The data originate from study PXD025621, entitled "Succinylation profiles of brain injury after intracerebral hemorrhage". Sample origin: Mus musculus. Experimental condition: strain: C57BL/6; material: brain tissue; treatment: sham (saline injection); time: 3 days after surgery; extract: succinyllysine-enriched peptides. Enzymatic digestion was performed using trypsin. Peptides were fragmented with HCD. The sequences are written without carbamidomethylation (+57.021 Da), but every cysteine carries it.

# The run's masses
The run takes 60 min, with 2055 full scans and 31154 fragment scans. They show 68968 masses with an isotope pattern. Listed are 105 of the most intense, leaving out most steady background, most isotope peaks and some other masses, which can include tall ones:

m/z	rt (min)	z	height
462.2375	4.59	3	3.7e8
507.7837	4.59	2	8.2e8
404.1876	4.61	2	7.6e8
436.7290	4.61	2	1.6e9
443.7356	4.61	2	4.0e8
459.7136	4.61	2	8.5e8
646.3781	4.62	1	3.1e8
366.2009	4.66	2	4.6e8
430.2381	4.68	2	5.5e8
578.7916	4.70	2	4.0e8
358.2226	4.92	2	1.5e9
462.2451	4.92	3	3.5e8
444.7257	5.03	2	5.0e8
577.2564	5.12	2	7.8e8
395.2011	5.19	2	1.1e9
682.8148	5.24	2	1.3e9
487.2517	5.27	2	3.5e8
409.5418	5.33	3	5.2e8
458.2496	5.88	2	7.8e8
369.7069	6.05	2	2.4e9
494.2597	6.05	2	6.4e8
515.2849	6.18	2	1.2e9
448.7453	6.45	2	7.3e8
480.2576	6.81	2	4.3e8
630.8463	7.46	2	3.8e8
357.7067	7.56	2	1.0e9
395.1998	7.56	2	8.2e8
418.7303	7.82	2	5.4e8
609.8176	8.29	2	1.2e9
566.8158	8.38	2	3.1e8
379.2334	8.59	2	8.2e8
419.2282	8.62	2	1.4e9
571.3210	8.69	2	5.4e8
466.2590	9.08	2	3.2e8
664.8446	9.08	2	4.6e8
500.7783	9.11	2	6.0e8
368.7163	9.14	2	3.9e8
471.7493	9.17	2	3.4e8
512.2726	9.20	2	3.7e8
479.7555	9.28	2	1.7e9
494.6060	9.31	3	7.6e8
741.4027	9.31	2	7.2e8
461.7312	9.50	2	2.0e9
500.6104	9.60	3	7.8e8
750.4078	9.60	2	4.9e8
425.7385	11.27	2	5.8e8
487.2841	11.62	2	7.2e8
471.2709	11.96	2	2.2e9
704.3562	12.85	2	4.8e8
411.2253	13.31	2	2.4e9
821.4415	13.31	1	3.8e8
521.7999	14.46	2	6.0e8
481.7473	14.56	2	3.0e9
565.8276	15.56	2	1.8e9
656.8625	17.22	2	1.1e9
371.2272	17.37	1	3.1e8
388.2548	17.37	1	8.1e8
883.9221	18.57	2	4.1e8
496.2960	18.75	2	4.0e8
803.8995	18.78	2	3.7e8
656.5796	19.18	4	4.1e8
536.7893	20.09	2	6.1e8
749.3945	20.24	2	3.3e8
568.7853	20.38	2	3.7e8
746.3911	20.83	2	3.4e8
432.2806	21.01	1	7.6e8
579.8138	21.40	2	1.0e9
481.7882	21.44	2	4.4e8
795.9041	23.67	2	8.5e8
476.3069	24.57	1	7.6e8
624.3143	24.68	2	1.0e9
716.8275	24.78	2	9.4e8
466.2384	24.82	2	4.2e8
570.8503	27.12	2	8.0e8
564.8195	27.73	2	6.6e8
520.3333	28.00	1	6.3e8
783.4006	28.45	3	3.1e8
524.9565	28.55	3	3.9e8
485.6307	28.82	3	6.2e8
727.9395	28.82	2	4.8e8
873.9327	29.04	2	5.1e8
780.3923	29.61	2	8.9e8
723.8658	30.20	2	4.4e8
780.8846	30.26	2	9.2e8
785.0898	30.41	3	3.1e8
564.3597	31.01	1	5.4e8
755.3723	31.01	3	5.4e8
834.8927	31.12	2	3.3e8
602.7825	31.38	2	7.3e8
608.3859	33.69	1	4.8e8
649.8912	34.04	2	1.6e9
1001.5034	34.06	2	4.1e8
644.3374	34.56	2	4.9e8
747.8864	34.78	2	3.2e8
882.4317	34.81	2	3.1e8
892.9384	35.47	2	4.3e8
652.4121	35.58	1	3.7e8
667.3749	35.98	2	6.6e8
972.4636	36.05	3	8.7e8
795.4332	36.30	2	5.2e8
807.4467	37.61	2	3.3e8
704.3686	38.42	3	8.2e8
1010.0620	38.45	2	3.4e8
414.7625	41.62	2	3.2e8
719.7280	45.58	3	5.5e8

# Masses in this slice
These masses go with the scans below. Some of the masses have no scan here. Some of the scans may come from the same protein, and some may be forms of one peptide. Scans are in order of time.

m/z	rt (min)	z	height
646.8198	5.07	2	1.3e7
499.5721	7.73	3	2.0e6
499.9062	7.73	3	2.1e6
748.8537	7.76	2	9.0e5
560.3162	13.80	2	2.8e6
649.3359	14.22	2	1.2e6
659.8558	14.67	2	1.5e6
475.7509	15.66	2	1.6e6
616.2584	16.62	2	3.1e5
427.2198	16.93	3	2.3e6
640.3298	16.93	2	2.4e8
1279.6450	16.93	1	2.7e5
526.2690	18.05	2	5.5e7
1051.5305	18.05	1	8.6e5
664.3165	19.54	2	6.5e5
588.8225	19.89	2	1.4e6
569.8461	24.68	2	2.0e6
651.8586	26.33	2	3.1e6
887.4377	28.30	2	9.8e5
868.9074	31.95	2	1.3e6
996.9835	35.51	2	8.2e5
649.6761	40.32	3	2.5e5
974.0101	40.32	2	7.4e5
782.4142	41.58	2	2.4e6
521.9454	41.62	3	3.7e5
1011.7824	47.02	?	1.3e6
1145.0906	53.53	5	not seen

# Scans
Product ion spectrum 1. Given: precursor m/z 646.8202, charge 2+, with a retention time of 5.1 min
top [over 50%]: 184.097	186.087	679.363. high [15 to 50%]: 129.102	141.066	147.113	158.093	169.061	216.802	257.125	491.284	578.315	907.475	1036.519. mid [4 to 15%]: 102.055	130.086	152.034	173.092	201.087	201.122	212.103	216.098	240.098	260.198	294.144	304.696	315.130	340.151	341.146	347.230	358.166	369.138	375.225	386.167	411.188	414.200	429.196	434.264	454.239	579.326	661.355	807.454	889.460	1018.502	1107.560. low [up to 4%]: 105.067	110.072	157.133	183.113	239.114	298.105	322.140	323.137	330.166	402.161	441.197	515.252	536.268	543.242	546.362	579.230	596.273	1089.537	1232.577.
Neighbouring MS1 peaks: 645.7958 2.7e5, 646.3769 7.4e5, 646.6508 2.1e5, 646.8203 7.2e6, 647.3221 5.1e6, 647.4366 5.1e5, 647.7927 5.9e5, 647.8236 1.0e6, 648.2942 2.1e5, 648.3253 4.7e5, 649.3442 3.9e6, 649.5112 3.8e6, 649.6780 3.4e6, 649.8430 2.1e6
Peak identities:
m/z 147.113: y1+ +K
m/z 260.198: y2+ +I
m/z 347.230: y3+ +S
m/z 434.264: y4+ +S
m/z 491.284: y5+ +G
m/z 578.315: y6+ +S
m/z 679.363: y7+ +T
m/z 907.475: y8+ +K[+100.0160]
m/z 454.239: y8++
m/z 1036.519: y9+ +E
m/z 1107.560: y10+ +A
m/z 186.087: b2+ +AN
m/z 257.125: b3+ +A
m/z 386.167: b4+ +E
m/z 358.166: b6++ +K[+100.0160]T
m/z 129.102: y1-H2O+
m/z 130.086: y1-NH3+
m/z 661.355: y7-H2O+
m/z 889.460: y8-H2O+
m/z 1018.502: y9-H2O+
m/z 1089.537: y10-H2O+
m/z 169.061: b2-NH3+
m/z 239.114: b3-H2O+
m/z 240.098: b3-NH3+
m/z 369.138: b4-NH3+
m/z 596.273: b5-H2O+
m/z 158.093: a2+
m/z 173.092: int. AE-CO
m/z 183.113: int. SI-H2O
m/z 201.087: int. AE
m/z 201.122: int. SI
m/z 315.130: int. NAE
m/z 330.166: int. K[+100.0160]T
m/z 411.188: int. AEK[+100.0160]-H2O
m/z 429.196: int. AEK[+100.0160]
m/z 543.242: int. NAEK[+100.0160]
m/z 102.055: imm E
Best match: ANAEK[+100.0160]TSGSSIK
Confidence: 99%
Also possible: nothing close
Source protein: ATP synthase F(1) complex subunit epsilon, mitochondrial (Atp5f1e, P56382)

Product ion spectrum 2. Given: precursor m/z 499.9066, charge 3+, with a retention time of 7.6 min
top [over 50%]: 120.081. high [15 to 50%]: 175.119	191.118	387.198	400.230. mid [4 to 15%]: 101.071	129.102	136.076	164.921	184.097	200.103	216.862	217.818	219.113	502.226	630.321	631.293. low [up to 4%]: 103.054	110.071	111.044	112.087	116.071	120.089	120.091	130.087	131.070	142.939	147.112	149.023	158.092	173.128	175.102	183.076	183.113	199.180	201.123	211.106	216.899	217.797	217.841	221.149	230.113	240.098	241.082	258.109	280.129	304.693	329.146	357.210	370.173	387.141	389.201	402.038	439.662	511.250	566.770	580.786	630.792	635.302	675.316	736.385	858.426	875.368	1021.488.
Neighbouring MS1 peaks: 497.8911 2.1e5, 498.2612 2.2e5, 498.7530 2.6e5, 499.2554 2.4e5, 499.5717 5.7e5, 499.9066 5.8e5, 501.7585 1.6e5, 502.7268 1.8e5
Peak identities:
m/z 175.119: y1+ +R
m/z 387.198: y3+ +PD
m/z 502.226: y4+ +D
m/z 630.321: y5+ +K
m/z 858.426: y6+ +K[+100.0160]
m/z 1021.488: y7+ +Y
m/z 511.250: y7++
m/z 675.316: y10++ +AQE
m/z 219.113: b2+ +FA
m/z 158.092: y1-NH3+
m/z 370.173: y3-NH3+
m/z 566.770: y8-H2O++
m/z 630.792: y9-H2O++
m/z 631.293: y9-NH3++
m/z 191.118: a2+
m/z 200.103: int. AQ
m/z 230.113: int. QE-CO
m/z 240.098: int. QE-H2O
m/z 258.109: int. QE
m/z 329.146: int. AQE
m/z 357.210: int. K[+100.0160]K
m/z 635.302: int. YK[+100.0160]KD
m/z 101.071: imm Q
m/z 112.087: imm R-NH3
m/z 120.081: imm F
m/z 136.076: imm Y
Best match: FAQEYK[+100.0160]KDPDR as its M+1 isotope
Confidence: 75%
Also possible: nothing close
Source protein: ADP-ribosylhydrolase ARH3 (Adprs, Q8CG72), if the peptide is right

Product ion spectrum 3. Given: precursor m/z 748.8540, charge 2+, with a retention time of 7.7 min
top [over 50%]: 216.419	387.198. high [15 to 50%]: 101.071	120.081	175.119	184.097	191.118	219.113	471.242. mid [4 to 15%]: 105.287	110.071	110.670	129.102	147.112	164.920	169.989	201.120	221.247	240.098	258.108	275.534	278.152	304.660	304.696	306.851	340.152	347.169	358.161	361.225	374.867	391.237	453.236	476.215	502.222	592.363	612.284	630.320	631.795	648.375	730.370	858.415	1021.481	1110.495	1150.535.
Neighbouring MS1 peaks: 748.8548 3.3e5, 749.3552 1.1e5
Peak identities:
m/z 175.119: y1+ +R
m/z 387.198: y3+ +PD
m/z 502.222: y4+ +D
m/z 630.320: y5+ +K
m/z 858.415: y6+ +K[+100.0160]
m/z 1021.481: y7+ +Y
m/z 1150.535: y8+ +E
m/z 219.113: b2+ +FA
m/z 347.169: b3+ +Q
m/z 476.215: b4+ +E
m/z 1110.495: b8+
m/z 191.118: a2+
m/z 240.098: int. QE-H2O
m/z 258.108: int. QE
m/z 101.071: imm Q
m/z 120.081: imm F
Best match: FAQEYK[+100.0160]KDPDR
Confidence: 95%
Also possible: FAQEYKK[+100.0160]DPDR - 5%
The doubt is over which residue is modified.
Source protein: ADP-ribosylhydrolase ARH3 (Adprs, Q8CG72)

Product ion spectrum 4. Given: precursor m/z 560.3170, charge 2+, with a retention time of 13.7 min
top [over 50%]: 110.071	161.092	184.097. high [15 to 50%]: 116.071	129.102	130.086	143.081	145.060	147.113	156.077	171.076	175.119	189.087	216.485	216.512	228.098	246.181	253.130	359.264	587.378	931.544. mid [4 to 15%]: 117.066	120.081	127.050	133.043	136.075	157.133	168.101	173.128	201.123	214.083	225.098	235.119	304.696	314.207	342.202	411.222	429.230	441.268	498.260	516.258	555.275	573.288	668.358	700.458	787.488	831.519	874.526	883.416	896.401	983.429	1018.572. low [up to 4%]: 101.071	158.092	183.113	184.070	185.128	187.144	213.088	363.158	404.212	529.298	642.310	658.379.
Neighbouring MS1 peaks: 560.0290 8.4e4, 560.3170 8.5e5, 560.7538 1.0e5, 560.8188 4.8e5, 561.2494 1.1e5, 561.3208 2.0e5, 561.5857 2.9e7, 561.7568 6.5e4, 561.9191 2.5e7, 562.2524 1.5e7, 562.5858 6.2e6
Peak identities:
m/z 147.113: y1+ +K
m/z 246.181: y2+ +V
m/z 359.264: y3+ +I
m/z 587.378: y4+ +K[+100.0160]
m/z 700.458: y5+ +I
m/z 787.488: y6+ +S
m/z 874.526: y7+ +S
m/z 931.544: y8+ +G
m/z 1018.572: y9+ +S
m/z 189.087: b2+ +TS
m/z 129.102: y1-H2O+
m/z 130.086: y1-NH3+
m/z 171.076: b2-H2O+
m/z 228.098: b3-H2O+
m/z 161.092: a2+
m/z 117.066: int. SG-CO
m/z 127.050: int. SG-H2O
m/z 145.060: int. SG
m/z 173.128: int. SI-CO
m/z 183.113: int. SI-H2O
m/z 201.123: int. SI
m/z 314.207: int. IK[+100.0160]-CO
m/z 342.202: int. IK[+100.0160]
m/z 441.268: int. K[+100.0160]IV
Best match: TSGSSIK[+100.0160]IVK
Confidence: 99%
Also possible: nothing close
Source protein: ATP synthase F(1) complex subunit epsilon, mitochondrial (Atp5f1e, P56382)

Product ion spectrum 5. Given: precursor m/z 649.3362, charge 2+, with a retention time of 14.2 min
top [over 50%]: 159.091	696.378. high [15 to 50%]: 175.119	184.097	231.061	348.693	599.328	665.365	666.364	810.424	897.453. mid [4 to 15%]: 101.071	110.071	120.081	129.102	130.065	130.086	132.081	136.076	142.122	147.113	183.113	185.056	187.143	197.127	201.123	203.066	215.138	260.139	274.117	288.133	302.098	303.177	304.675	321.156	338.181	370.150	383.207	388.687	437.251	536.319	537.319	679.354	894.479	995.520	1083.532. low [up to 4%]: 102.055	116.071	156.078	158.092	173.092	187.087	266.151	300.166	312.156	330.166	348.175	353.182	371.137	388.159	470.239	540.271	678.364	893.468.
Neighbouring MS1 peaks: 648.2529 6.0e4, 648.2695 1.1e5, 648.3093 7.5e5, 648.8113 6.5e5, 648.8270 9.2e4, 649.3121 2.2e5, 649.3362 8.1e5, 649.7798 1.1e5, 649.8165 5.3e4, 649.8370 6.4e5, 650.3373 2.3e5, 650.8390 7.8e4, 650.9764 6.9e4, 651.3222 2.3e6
Peak identities:
m/z 175.119: y1+ +R
m/z 303.177: y3+ +GA
m/z 599.328: y6+ +PAQ
m/z 300.166: y6++
m/z 696.378: y7+ +P
m/z 348.693: y7++
m/z 810.424: y8+ +N
m/z 897.453: y9+ +S
m/z 1083.532: y10+ +W
m/z 215.138: b2+ +IT
m/z 158.092: y1-NH3+
m/z 679.354: y7-NH3+
m/z 197.127: b2-H2O+
m/z 383.207: b3-H2O+
m/z 470.239: b4-H2O+
m/z 187.143: a2+
m/z 260.139: int. TW-CO
m/z 266.151: int. PPA
m/z 274.117: int. WS
m/z 288.133: int. TW
m/z 370.150: int. WSN-H2O
m/z 388.159: int. WSN
m/z 101.071: imm Q
m/z 159.091: imm W
Best match: ITWSNPPAQGAR
Confidence: 98%
Also possible: nothing close
Source protein: Aspartate aminotransferase, cytoplasmic (Got1, P05201)

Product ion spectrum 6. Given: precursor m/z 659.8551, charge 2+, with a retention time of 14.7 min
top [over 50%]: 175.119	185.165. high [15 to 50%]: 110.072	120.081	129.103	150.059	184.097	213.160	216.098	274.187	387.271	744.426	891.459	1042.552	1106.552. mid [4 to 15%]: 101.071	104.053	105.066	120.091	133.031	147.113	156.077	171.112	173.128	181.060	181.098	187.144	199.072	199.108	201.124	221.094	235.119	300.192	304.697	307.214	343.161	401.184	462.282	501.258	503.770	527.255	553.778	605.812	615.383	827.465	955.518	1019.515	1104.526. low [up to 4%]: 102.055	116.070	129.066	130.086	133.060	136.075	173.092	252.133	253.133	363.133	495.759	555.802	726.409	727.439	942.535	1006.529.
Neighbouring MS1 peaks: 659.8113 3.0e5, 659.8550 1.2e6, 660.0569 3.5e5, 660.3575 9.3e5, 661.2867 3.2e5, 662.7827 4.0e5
Peak identities:
m/z 175.119: y1+ +R
m/z 274.187: y2+ +V
m/z 387.271: y3+ +I
m/z 615.383: y4+ +K[+100.0160]
m/z 744.426: y5+ +E
m/z 891.459: y6+ +M[+15.9949]
m/z 1019.515: y7+ +Q
m/z 1106.552: y8+ +S
m/z 553.778: y8++
m/z 213.160: b2+ +VL
m/z 300.192: b3+ +S
m/z 726.409: y5-H2O+
m/z 827.465: y6-CH4SO+
m/z 955.518: y7-CH4SO+
m/z 501.258: y7-H2O++
m/z 1042.552: y8-CH4SO+
m/z 185.165: a2+
m/z 173.128: int. LS-CO
m/z 201.124: int. LS
m/z 216.098: int. SQ
m/z 363.133: int. SQM[+15.9949]
m/z 101.071: imm Q
m/z 102.055: imm E
m/z 104.053: imm M
Best match: VLSQM[+15.9949]EK[+100.0160]IVR
Confidence: 99%
Also possible: nothing close
Source protein: Aspartate aminotransferase, cytoplasmic (Got1, P05201)

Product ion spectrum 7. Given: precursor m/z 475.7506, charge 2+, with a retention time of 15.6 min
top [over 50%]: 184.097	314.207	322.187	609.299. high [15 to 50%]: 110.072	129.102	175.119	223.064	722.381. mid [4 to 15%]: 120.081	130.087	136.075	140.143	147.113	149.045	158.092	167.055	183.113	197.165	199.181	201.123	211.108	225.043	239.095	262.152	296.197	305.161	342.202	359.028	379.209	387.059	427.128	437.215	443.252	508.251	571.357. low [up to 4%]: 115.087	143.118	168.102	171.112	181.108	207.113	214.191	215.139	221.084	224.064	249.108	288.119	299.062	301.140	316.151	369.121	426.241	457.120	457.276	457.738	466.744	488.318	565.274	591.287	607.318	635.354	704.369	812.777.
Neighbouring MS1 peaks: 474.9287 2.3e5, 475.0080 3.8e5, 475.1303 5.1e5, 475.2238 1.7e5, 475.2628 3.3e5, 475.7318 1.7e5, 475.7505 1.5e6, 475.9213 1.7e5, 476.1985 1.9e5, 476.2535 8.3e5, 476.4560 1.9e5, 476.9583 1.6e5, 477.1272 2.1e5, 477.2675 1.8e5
Peak identities:
m/z 175.119: y1+ +R
m/z 322.187: y2+ +F
m/z 437.215: y3+ +D
m/z 508.251: y4+ +A
m/z 609.299: y5+ +T
m/z 722.381: y6+ +L
m/z 342.202: b2+ +K[+100.0160]L
m/z 443.252: b3+ +T
m/z 158.092: y1-NH3+
m/z 305.161: y2-NH3+
m/z 591.287: y5-H2O+
m/z 704.369: y6-H2O+
m/z 201.123: a1+
m/z 314.207: a2+
m/z 466.744: precursor-H2O++
m/z 215.139: int. LT
m/z 288.119: int. TAD
m/z 120.081: imm F
Best match: K[+100.0160]LTADFR
Confidence: 90%
Also possible: nothing close
Source protein: Aspartate aminotransferase, cytoplasmic (Got1, P05201)

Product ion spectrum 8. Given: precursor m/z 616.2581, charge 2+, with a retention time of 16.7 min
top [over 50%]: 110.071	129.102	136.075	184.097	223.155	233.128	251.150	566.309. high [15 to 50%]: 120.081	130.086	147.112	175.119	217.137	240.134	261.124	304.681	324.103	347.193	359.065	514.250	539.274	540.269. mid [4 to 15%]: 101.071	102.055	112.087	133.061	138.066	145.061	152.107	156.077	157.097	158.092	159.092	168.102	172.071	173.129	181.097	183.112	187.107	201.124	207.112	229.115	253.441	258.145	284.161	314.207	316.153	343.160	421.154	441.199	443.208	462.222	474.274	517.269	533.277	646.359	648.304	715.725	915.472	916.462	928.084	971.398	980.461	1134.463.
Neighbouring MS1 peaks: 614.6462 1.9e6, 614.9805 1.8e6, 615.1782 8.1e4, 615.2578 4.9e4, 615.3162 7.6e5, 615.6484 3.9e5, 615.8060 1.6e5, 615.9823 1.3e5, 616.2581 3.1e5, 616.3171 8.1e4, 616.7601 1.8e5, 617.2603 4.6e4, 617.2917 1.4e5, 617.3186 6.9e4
Peak identities:
m/z 147.112: y1+ +K
m/z 347.193: y3+ +AE
m/z 462.222: y4+ +D
m/z 648.304: y5+ +W
m/z 971.398: y7+ +CY
m/z 1134.463: y8+ +Y
m/z 261.124: b2+ +PY
m/z 421.154: b3+ +C
m/z 129.102: y1-H2O+
m/z 130.086: y1-NH3+
m/z 258.145: y2-H2O+
m/z 233.128: a2+
m/z 102.055: imm E
m/z 136.075: imm Y
m/z 159.092: imm W
Best match: PYCYWDAEK
Confidence: 99%
Also possible: nothing close
Source protein: Aspartate aminotransferase, cytoplasmic (Got1, P05201)

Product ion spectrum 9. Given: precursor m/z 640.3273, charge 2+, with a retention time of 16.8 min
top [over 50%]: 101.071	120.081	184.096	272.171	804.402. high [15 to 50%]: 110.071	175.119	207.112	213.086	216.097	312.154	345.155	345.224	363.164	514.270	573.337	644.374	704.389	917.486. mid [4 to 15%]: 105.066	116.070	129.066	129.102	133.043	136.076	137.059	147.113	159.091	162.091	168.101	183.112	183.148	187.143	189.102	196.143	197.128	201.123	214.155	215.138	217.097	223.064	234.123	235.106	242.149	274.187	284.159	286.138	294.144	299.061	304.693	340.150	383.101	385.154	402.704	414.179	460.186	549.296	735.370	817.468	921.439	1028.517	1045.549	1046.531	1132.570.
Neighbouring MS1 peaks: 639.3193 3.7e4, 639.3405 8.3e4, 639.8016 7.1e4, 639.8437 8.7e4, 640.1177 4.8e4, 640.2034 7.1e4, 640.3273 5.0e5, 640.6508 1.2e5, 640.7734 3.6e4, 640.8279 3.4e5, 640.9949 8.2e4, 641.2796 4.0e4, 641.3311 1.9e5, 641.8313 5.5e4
Peak identities:
m/z 175.119: y1+ +R
m/z 274.187: y2+ +V
m/z 345.224: y3+ +A
m/z 573.337: y4+ +K[+100.0160]
m/z 644.374: y5+ +A
m/z 804.402: y6+ +C
m/z 402.704: y6++
m/z 917.486: y7+ +I
m/z 1045.549: y8+ +Q
m/z 1132.570: y9+ +S
m/z 235.106: b2+ +FS
m/z 363.164: b3+ +Q
m/z 1028.517: y8-NH3+
m/z 217.097: b2-H2O+
m/z 345.155: b3-H2O+
m/z 207.112: a2+
m/z 214.155: int. QI-CO
m/z 216.097: int. SQ
m/z 242.149: int. QI
m/z 460.186: int. CAK[+100.0160]
m/z 101.071: imm Q
m/z 120.081: imm F
m/z 133.043: imm C(cam)
Best match: FSQICAK[+100.0160]AVR
Confidence: 99%
Also possible: nothing close
Source protein: ATP synthase F(1) complex subunit epsilon, mitochondrial (Atp5f1e, P56382)

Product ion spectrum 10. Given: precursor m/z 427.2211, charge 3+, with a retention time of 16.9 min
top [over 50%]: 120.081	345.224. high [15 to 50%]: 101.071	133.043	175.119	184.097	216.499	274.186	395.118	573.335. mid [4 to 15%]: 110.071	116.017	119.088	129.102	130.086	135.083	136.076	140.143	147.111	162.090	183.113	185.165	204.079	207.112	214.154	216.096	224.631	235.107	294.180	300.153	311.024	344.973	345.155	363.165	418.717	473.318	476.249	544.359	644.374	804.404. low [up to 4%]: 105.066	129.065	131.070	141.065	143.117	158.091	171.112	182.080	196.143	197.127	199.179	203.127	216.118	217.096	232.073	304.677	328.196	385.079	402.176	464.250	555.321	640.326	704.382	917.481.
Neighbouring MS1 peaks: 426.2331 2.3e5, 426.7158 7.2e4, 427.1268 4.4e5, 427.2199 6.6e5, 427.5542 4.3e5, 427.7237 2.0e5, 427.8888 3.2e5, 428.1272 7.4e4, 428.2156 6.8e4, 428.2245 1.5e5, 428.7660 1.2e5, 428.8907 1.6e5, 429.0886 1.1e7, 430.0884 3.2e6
Same neutral mass as scan 9, at another charge and at about the same time. Recurring here: scan 9's b3+, y1+, y2+, y3+, y4+, y5+, y6+ and y7+.
Peak identities:
m/z 175.119: y1+ +R
m/z 274.186: y2+ +V
m/z 345.224: y3+ +A
m/z 573.335: y4+ +K[+100.0160]
m/z 644.374: y5+ +A
m/z 804.404: y6+ +C
m/z 917.481: y7+ +I
m/z 235.107: b2+ +FS
m/z 363.165: b3+ +Q
m/z 476.249: b4+ +I
m/z 158.091: y1-NH3+
m/z 328.196: y3-NH3+
m/z 555.321: y4-H2O+
m/z 217.096: b2-H2O+
m/z 345.155: b3-H2O+
m/z 207.112: a2+
m/z 640.326: precursor++
m/z 143.117: int. AV-CO
m/z 171.112: int. AV
m/z 204.079: int. CA-CO
m/z 216.096: int. SQ
m/z 232.073: int. CA
m/z 300.153: int. AK[+100.0160]
m/z 101.071: imm Q
m/z 120.081: imm F
m/z 133.043: imm C(cam)
Best match: FSQICAK[+100.0160]AVR
Confidence: 99%
Also possible: nothing close
Source protein: ATP synthase F(1) complex subunit epsilon, mitochondrial (Atp5f1e, P56382)

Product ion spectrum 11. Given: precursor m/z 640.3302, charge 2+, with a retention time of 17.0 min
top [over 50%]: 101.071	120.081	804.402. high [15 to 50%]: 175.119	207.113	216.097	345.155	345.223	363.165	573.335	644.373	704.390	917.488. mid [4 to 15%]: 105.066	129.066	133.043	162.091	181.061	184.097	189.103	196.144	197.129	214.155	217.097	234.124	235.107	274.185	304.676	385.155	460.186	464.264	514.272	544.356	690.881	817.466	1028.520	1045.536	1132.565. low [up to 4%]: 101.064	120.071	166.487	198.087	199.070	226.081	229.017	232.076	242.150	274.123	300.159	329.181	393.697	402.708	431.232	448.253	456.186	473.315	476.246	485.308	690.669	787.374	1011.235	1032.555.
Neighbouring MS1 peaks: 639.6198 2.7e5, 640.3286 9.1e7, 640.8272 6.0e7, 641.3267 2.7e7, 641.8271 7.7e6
The same neutral mass as scan 10, in a different charge state and at about the same time. Recurring here: scan 10's b4+, y1+, y2+, y3+, y4+, y5+, y6+ and y7+.
Peak identities:
m/z 175.119: y1+ +R
m/z 274.185: y2+ +V
m/z 345.223: y3+ +A
m/z 573.335: y4+ +K[+100.0160]
m/z 644.373: y5+ +A
m/z 804.402: y6+ +C
m/z 402.708: y6++
m/z 917.488: y7+ +I
m/z 1045.536: y8+ +Q
m/z 1132.565: y9+ +S
m/z 235.107: b2+ +FS
m/z 363.165: b3+ +Q
m/z 476.246: b4+ +I
m/z 787.374: y6-NH3+
m/z 1028.520: y8-NH3+
m/z 217.097: b2-H2O+
m/z 345.155: b3-H2O+
m/z 207.113: a2+
m/z 448.253: a4+
m/z 198.087: int. SQ-H2O
m/z 214.155: int. QI-CO
m/z 216.097: int. SQ
m/z 232.076: int. CA
m/z 242.150: int. QI
m/z 274.123: int. IC
m/z 329.181: int. SQI
m/z 460.186: int. CAK[+100.0160]
m/z 101.071: imm Q
m/z 120.081: imm F
m/z 133.043: imm C(cam)
Best match: FSQICAK[+100.0160]AVR
Confidence: 90%
Also possible: nothing close
Source protein: ATP synthase F(1) complex subunit epsilon, mitochondrial (Atp5f1e, P56382)

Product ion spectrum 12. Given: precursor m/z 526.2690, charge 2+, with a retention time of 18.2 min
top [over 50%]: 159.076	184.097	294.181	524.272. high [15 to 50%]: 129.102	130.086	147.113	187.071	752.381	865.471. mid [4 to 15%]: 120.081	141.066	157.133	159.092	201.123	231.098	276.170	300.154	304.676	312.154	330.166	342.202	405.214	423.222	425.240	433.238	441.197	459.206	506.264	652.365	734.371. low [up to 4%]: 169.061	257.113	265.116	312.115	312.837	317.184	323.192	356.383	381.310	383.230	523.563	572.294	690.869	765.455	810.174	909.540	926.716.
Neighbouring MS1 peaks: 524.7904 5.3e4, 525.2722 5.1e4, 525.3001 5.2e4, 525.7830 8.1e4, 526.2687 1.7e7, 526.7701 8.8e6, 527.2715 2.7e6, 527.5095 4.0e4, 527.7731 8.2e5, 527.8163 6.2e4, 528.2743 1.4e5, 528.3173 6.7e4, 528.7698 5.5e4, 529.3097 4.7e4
Peak identities:
m/z 147.113: y1+ +K
m/z 294.181: y2+ +F
m/z 423.222: y3+ +E
m/z 524.272: y4+ +T
m/z 752.381: y5+ +K[+100.0160]
m/z 865.471: y6+ +L
m/z 433.238: y6++
m/z 187.071: b2+ +DA
m/z 300.154: b3+ +L
m/z 129.102: y1-H2O+
m/z 130.086: y1-NH3+
m/z 276.170: y2-H2O+
m/z 405.214: y3-H2O+
m/z 506.264: y4-H2O+
m/z 734.371: y5-H2O+
m/z 169.061: b2-H2O+
m/z 159.076: a2+
m/z 231.098: int. TE
m/z 312.154: int. K[+100.0160]T-H2O
m/z 330.166: int. K[+100.0160]T
m/z 342.202: int. LK[+100.0160]
m/z 441.197: int. K[+100.0160]TE-H2O
m/z 459.206: int. K[+100.0160]TE
m/z 572.294: int. LK[+100.0160]TE
m/z 120.081: imm F
Best match: DALK[+100.0160]TEFK
Confidence: 99%
Also possible: nothing close
Source protein: ATP synthase F(1) complex subunit epsilon, mitochondrial (Atp5f1e, P56382)

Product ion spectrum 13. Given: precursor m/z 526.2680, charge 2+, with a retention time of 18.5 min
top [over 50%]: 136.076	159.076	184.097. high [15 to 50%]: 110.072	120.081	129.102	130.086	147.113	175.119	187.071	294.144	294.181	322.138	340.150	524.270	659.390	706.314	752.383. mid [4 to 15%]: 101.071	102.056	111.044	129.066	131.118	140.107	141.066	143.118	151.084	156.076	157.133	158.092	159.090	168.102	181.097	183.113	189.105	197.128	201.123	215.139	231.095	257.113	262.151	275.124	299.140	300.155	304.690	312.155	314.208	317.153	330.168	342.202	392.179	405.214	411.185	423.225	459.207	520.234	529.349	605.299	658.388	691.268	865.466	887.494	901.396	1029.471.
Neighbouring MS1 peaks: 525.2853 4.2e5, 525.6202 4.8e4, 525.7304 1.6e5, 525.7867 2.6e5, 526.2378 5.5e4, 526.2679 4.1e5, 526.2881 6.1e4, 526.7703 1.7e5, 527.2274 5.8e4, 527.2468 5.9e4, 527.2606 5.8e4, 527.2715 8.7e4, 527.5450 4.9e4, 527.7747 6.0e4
The same precursor as scan 12 and at about the same time. The peaks in common include scan 12's b2+, b3+, y1+, y2+, y3+, y4+, y5+ and y6+.
Peak identities:
m/z 147.113: y1+ +K
m/z 294.181: y2+ +F
m/z 423.225: y3+ +E
m/z 524.270: y4+ +T
m/z 752.383: y5+ +K[+100.0160]
m/z 865.466: y6+ +L
m/z 187.071: b2+ +DA
m/z 300.155: b3+ +L
m/z 129.102: y1-H2O+
m/z 130.086: y1-NH3+
m/z 405.214: y3-H2O+
m/z 159.076: a2+
m/z 459.207: int. K[+100.0160]TE
m/z 102.056: imm E
m/z 120.081: imm F
Best match: DALK[+100.0160]TEFK
Confidence: 99%
Also possible: nothing close
Source protein: ATP synthase F(1) complex subunit epsilon, mitochondrial (Atp5f1e, P56382)

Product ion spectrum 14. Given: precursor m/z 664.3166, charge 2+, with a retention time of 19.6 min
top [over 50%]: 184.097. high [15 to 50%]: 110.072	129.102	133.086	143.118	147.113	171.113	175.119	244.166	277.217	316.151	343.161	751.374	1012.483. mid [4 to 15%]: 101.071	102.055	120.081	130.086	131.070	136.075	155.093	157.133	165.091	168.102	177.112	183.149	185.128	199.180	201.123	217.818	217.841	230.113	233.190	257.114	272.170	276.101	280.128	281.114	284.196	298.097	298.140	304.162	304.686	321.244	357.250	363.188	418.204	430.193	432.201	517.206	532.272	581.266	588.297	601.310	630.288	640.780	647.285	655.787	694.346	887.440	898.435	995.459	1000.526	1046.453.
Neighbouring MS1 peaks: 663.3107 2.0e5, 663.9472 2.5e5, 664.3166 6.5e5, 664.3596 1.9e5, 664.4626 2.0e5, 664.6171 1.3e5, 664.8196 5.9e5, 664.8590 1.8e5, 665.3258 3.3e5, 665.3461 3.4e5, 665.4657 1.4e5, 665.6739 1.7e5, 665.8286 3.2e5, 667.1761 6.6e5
Peak identities:
m/z 175.119: y1+ +R
m/z 304.162: y2+ +E
m/z 418.204: y3+ +N
m/z 581.266: y4+ +Y
m/z 694.346: y5+ +L
m/z 751.374: y6+ +G
m/z 898.435: y7+ +F
m/z 1012.483: y8+ +N
m/z 316.151: b2+ +SK[+100.0160]
m/z 430.193: b3+ +N
m/z 995.459: y8-NH3+
m/z 298.140: b2-H2O+
m/z 102.055: imm E
m/z 120.081: imm F
m/z 136.075: imm Y
Best match: SK[+100.0160]NFGLYNER
Confidence: 90%
Also possible: nothing close
Source protein: Aspartate aminotransferase, cytoplasmic (Got1, P05201)

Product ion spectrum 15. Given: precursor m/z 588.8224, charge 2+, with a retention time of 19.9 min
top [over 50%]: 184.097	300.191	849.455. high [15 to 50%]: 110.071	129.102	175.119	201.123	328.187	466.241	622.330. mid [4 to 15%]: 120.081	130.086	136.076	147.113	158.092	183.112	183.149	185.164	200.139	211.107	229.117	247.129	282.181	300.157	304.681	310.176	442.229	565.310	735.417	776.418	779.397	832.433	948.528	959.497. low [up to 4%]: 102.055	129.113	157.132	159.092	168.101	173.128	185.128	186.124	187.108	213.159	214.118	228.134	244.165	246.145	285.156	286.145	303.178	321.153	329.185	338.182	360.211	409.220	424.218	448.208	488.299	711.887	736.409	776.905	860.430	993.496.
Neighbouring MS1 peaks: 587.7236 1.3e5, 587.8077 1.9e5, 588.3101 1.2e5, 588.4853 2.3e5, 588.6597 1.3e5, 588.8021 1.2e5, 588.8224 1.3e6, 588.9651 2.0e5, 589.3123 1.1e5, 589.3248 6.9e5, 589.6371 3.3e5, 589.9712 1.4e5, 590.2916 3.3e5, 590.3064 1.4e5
Peak identities:
m/z 175.119: y1+ +R
m/z 338.182: y2+ +Y
m/z 409.220: y3+ +A
m/z 466.241: y4+ +G
m/z 565.310: y5+ +V
m/z 622.330: y6+ +G
m/z 735.417: y7+ +L
m/z 849.455: y8+ +N
m/z 948.528: y9+ +V
m/z 328.187: b2+ +K[+100.0160]V
m/z 442.229: b3+ +N
m/z 158.092: y1-NH3+
m/z 321.153: y2-NH3+
m/z 832.433: y8-NH3+
m/z 310.176: b2-H2O+
m/z 424.218: b3-H2O+
m/z 201.123: a1+
m/z 300.191: a2+
m/z 186.124: int. VN-CO
m/z 200.139: int. NL-CO
m/z 214.118: int. VN
m/z 228.134: int. NL
m/z 285.156: int. NLG
m/z 129.113: imm R
m/z 136.076: imm Y
Best match: K[+100.0160]VNLGVGAYR
Confidence: 99%
Also possible: nothing close
Source protein: Aspartate aminotransferase, cytoplasmic (Got1, P05201)

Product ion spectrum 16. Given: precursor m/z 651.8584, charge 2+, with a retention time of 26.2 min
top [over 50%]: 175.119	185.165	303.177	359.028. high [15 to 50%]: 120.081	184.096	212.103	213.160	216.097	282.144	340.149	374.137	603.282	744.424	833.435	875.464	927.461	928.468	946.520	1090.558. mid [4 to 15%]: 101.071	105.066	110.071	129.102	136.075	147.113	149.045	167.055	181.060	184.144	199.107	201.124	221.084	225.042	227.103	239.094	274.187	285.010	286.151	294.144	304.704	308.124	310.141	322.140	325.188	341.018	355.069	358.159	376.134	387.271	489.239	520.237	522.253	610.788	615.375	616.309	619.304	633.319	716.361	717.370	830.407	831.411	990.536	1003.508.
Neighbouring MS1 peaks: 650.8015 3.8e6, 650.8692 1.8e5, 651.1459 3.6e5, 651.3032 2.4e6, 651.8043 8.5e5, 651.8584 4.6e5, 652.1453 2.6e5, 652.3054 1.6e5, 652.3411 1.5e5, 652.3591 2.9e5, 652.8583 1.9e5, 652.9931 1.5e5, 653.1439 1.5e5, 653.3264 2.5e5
Relative to scan 6, this peptide measures about 15.99 Da lighter. The peaks in common include that scan's b2+, y1+, y2+, y3+ and y5+. Shifted by that mass: scan 6's y6+ to 875.464, y8+ to 1090.558.
Peak identities:
m/z 175.119: y1+ +R
m/z 274.187: y2+ +V
m/z 387.271: y3+ +I
m/z 744.424: y5+ +EK[+100.0160]
m/z 875.464: y6+ +M
m/z 1090.558: y8+ +SQ
m/z 213.160: b2+ +VL
m/z 185.165: a2+
m/z 101.071: imm Q
Best match: VLSQMEK[+100.0160]IVR
Confidence: 99%
Also possible: nothing close
Source protein: Aspartate aminotransferase, cytoplasmic (Got1, P05201)

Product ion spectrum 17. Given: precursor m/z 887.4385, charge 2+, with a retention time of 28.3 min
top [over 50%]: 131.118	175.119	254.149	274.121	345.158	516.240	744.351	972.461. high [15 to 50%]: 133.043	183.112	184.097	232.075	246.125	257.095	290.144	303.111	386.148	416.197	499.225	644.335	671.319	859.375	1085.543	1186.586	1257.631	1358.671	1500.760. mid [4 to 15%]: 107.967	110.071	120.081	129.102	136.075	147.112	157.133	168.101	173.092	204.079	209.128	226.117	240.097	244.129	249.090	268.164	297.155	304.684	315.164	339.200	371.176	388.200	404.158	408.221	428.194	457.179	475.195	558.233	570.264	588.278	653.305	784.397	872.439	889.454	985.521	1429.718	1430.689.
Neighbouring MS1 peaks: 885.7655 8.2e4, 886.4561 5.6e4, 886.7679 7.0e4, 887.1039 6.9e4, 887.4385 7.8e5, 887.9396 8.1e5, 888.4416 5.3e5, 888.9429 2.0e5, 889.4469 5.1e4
Peak identities:
m/z 175.119: y1+ +R
m/z 290.144: y2+ +D
m/z 516.240: y4+ +PE
m/z 744.351: y5+ +K[+100.0160]
m/z 859.375: y6+ +D
m/z 972.461: y7+ +L
m/z 1085.543: y8+ +I
m/z 1186.586: y9+ +T
m/z 1257.631: y10+ +A
m/z 1358.671: y11+ +T
m/z 1429.718: y12+ +A
m/z 1500.760: y13+ +A
m/z 274.121: b2+ +LC
m/z 345.158: b3+ +A
m/z 416.197: b4+ +A
m/z 588.278: b6+ +TA
m/z 499.225: b5-H2O+
m/z 570.264: b6-H2O+
m/z 671.319: b7-H2O+
m/z 784.397: b8-H2O+
m/z 246.125: a2+
m/z 388.200: a4+
m/z 173.092: int. AT
m/z 204.079: int. CA-CO
m/z 226.117: int. AAT-H2O
m/z 232.075: int. CA
m/z 244.129: int. AAT
m/z 303.111: int. CAA
m/z 315.164: int. AATA
m/z 404.158: int. CAAT
m/z 133.043: imm C(cam)
Best match: LCAATATILDK[+100.0160]PEDR
Confidence: 99%
Also possible: nothing close
Source protein: D-dopachrome decarboxylase (Ddt, O35215)

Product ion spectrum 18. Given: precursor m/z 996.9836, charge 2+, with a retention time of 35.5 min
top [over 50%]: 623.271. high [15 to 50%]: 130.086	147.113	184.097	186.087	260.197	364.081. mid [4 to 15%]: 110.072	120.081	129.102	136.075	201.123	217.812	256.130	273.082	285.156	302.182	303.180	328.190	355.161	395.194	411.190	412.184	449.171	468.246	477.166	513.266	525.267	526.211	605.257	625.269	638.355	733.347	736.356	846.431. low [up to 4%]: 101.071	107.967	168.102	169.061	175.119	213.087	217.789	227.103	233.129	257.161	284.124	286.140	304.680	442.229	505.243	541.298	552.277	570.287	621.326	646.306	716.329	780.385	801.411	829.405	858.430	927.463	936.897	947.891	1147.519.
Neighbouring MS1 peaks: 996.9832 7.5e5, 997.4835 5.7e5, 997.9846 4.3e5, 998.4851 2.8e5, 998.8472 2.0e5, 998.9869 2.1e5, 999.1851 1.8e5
Peak identities: nothing assigned
Best match: none found

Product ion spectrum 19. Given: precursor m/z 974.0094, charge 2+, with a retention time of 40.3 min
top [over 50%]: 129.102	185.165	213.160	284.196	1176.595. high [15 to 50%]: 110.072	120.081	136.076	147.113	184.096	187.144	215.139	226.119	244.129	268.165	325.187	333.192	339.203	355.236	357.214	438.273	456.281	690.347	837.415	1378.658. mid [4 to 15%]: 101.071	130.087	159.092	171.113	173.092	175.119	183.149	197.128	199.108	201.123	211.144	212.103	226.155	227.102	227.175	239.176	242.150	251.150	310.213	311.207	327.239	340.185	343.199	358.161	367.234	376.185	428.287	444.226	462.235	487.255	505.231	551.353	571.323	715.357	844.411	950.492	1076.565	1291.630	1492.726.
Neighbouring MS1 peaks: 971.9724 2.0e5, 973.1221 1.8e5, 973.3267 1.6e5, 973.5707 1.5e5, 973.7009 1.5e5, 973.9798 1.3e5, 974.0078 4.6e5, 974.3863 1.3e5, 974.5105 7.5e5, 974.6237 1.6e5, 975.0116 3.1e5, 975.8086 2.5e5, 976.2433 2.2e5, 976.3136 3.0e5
Peak identities:
m/z 147.113: y1+ +K
m/z 333.192: y2+ +W
m/z 462.235: y3+ +E
m/z 690.347: y4+ +K[+100.0160]
m/z 837.415: y5+ +F
m/z 950.492: y6+ +L
m/z 1176.595: y8+ +PE
m/z 1291.630: y9+ +D
m/z 1378.658: y10+ +S
m/z 213.160: b2+ +IV
m/z 284.196: b3+ +A
m/z 355.236: b4+ +A
m/z 456.281: b5+ +T
m/z 129.102: y1-H2O+
m/z 130.087: y1-NH3+
m/z 444.226: y3-H2O+
m/z 438.273: b5-H2O+
m/z 551.353: b6-H2O+
m/z 185.165: a2+
m/z 327.239: a4+
m/z 428.287: a5+
m/z 171.113: int. VA
m/z 173.092: int. AT
m/z 187.144: int. TL-CO
m/z 197.128: int. TL-H2O
m/z 199.108: int. PE-CO
m/z 201.123: int. LS
m/z 215.139: int. TL
m/z 226.119: int. AAT-H2O
m/z 227.102: int. PE
m/z 242.150: int. VAA
m/z 244.129: int. AAT
m/z 340.185: int. PEL
m/z 343.199: int. VAAT
m/z 357.214: int. AATL
m/z 358.161: int. K[+100.0160]E
m/z 376.185: int. FK[+100.0160]
m/z 487.255: int. PELF
m/z 505.231: int. FK[+100.0160]E
m/z 844.411: int. PELFK[+100.0160]E
m/z 120.081: imm F
m/z 159.092: imm W
Best match: IVAATLSDPELFK[+100.0160]EWK
Confidence: 99%
Also possible: nothing close
Source protein: Aspartate aminotransferase, cytoplasmic (Got1, P05201)

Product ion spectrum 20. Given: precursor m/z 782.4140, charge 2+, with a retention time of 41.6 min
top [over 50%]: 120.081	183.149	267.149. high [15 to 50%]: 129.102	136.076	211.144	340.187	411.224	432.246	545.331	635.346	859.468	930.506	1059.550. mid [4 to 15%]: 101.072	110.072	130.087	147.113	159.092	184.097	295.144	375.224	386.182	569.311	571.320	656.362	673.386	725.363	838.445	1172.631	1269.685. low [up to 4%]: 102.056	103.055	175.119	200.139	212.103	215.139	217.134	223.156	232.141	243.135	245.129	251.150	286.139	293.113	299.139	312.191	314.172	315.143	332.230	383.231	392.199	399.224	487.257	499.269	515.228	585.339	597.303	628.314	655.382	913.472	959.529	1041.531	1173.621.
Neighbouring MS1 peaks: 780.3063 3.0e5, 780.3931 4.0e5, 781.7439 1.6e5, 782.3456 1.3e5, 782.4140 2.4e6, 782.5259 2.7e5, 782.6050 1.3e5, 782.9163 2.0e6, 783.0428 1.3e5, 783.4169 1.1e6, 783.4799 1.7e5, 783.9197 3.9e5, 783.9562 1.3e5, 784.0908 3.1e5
Peak identities:
m/z 147.113: y1+ +K
m/z 375.224: y2+ +K[+100.0160]
m/z 432.246: y3+ +G
m/z 545.331: y4+ +I
m/z 673.386: y5+ +Q
m/z 859.468: y6+ +W
m/z 930.506: y7+ +A
m/z 1059.550: y8+ +E
m/z 1172.631: y9+ +L
m/z 1269.685: y10+ +P
m/z 635.346: y10++
m/z 295.144: b2+ +FF
m/z 392.199: b3+ +P
m/z 129.102: y1-H2O+
m/z 130.087: y1-NH3+
m/z 656.362: y5-NH3+
m/z 913.472: y7-NH3+
m/z 1041.531: y8-H2O+
m/z 267.149: a2+
m/z 183.149: int. PL-CO
m/z 211.144: int. PL
m/z 215.139: int. LE-CO
m/z 217.134: int. FP-CO
m/z 243.135: int. LE
m/z 245.129: int. FP
m/z 286.139: int. GK[+100.0160]
m/z 314.172: int. LEA
m/z 315.143: int. WQ
m/z 340.187: int. PLE
m/z 386.182: int. AWQ
m/z 399.224: int. IGK[+100.0160]
m/z 411.224: int. PLEA
m/z 487.257: int. FPLE
m/z 499.269: int. AWQI
m/z 515.228: int. EAWQ
m/z 597.303: int. PLEAW
m/z 725.363: int. PLEAWQ
m/z 101.072: imm Q
m/z 102.056: imm E
m/z 120.081: imm F
m/z 159.092: imm W
Best match: FFPLEAWQIGK[+100.0160]K
Confidence: 99%
Also possible: nothing close
Source protein: D-dopachrome decarboxylase (Ddt, O35215)

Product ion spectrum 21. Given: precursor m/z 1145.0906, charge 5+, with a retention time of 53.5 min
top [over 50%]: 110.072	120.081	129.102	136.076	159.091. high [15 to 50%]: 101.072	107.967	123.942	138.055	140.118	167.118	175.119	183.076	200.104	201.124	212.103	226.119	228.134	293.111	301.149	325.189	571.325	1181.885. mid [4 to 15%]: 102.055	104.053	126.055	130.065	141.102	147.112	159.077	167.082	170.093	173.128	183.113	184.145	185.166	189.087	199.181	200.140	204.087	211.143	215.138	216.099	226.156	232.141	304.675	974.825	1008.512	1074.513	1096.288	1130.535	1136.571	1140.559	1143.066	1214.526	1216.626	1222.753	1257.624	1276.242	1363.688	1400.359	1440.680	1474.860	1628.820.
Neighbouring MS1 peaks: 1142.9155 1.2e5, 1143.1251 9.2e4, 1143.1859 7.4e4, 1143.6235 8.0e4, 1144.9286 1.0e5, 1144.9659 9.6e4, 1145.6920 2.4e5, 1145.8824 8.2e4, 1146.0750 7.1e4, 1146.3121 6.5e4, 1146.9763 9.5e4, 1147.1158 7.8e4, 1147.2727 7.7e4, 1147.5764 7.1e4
Peak identities: nothing assigned
Best match: no reliable match

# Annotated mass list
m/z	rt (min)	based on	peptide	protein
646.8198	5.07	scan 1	ANAEK[+100.0160]TSGSSIK	Atp5f1e
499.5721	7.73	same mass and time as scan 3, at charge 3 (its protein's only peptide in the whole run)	FAQEYK[+100.0160]KDPDR (site uncertain)	Adprs (rests on one peptide)
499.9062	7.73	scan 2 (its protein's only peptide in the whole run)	FAQEYK[+100.0160]KDPDR as its M+1 isotope (uncertain)	Adprs, if the peptide is right (rests on one peptide)
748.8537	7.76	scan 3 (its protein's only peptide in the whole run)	FAQEYK[+100.0160]KDPDR (site uncertain)	Adprs (rests on one peptide)
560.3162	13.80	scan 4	TSGSSIK[+100.0160]IVK	Atp5f1e
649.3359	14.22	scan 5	ITWSNPPAQGAR	Got1
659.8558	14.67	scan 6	VLSQM[+15.9949]EK[+100.0160]IVR	Got1
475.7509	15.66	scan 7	K[+100.0160]LTADFR	Got1
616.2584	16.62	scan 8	PYCYWDAEK	Got1
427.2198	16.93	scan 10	FSQICAK[+100.0160]AVR	Atp5f1e
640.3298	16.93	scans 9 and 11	FSQICAK[+100.0160]AVR	Atp5f1e
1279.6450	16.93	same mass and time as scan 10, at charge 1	FSQICAK[+100.0160]AVR	Atp5f1e
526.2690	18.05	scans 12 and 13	DALK[+100.0160]TEFK	Atp5f1e
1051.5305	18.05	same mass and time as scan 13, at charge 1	DALK[+100.0160]TEFK	Atp5f1e
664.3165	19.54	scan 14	SK[+100.0160]NFGLYNER	Got1
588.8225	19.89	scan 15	K[+100.0160]VNLGVGAYR	Got1
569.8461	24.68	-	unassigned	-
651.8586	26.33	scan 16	VLSQMEK[+100.0160]IVR	Got1
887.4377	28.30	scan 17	LCAATATILDK[+100.0160]PEDR	Ddt
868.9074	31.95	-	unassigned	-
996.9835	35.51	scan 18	unassigned	-
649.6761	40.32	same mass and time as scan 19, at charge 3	IVAATLSDPELFK[+100.0160]EWK	Got1
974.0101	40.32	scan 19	IVAATLSDPELFK[+100.0160]EWK	Got1
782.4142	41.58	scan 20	FFPLEAWQIGK[+100.0160]K	Ddt
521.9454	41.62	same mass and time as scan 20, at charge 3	FFPLEAWQIGK[+100.0160]K	Ddt
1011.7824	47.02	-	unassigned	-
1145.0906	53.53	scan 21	unassigned	-

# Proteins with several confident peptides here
- Scans 1, 4, 9, 10, 11, 12 and 13: 4 peptides of ATP synthase F(1) complex subunit epsilon, mitochondrial (Atp5f1e, P56382). These scans cover residues 15-47 of its 52 residues.
- Scans 5, 6, 7, 8, 14, 15, 16 and 19: 7 peptides of Aspartate aminotransferase, cytoplasmic (Got1, P05201). These scans cover residues 20-26, 33-42, 158-166, 258-267 and 284-321 of its 413 residues.
- Scans 17 and 20: 2 peptides of D-dopachrome decarboxylase (Ddt, O35215). These scans cover residues 23-37 and 100-111 of its 118 residues.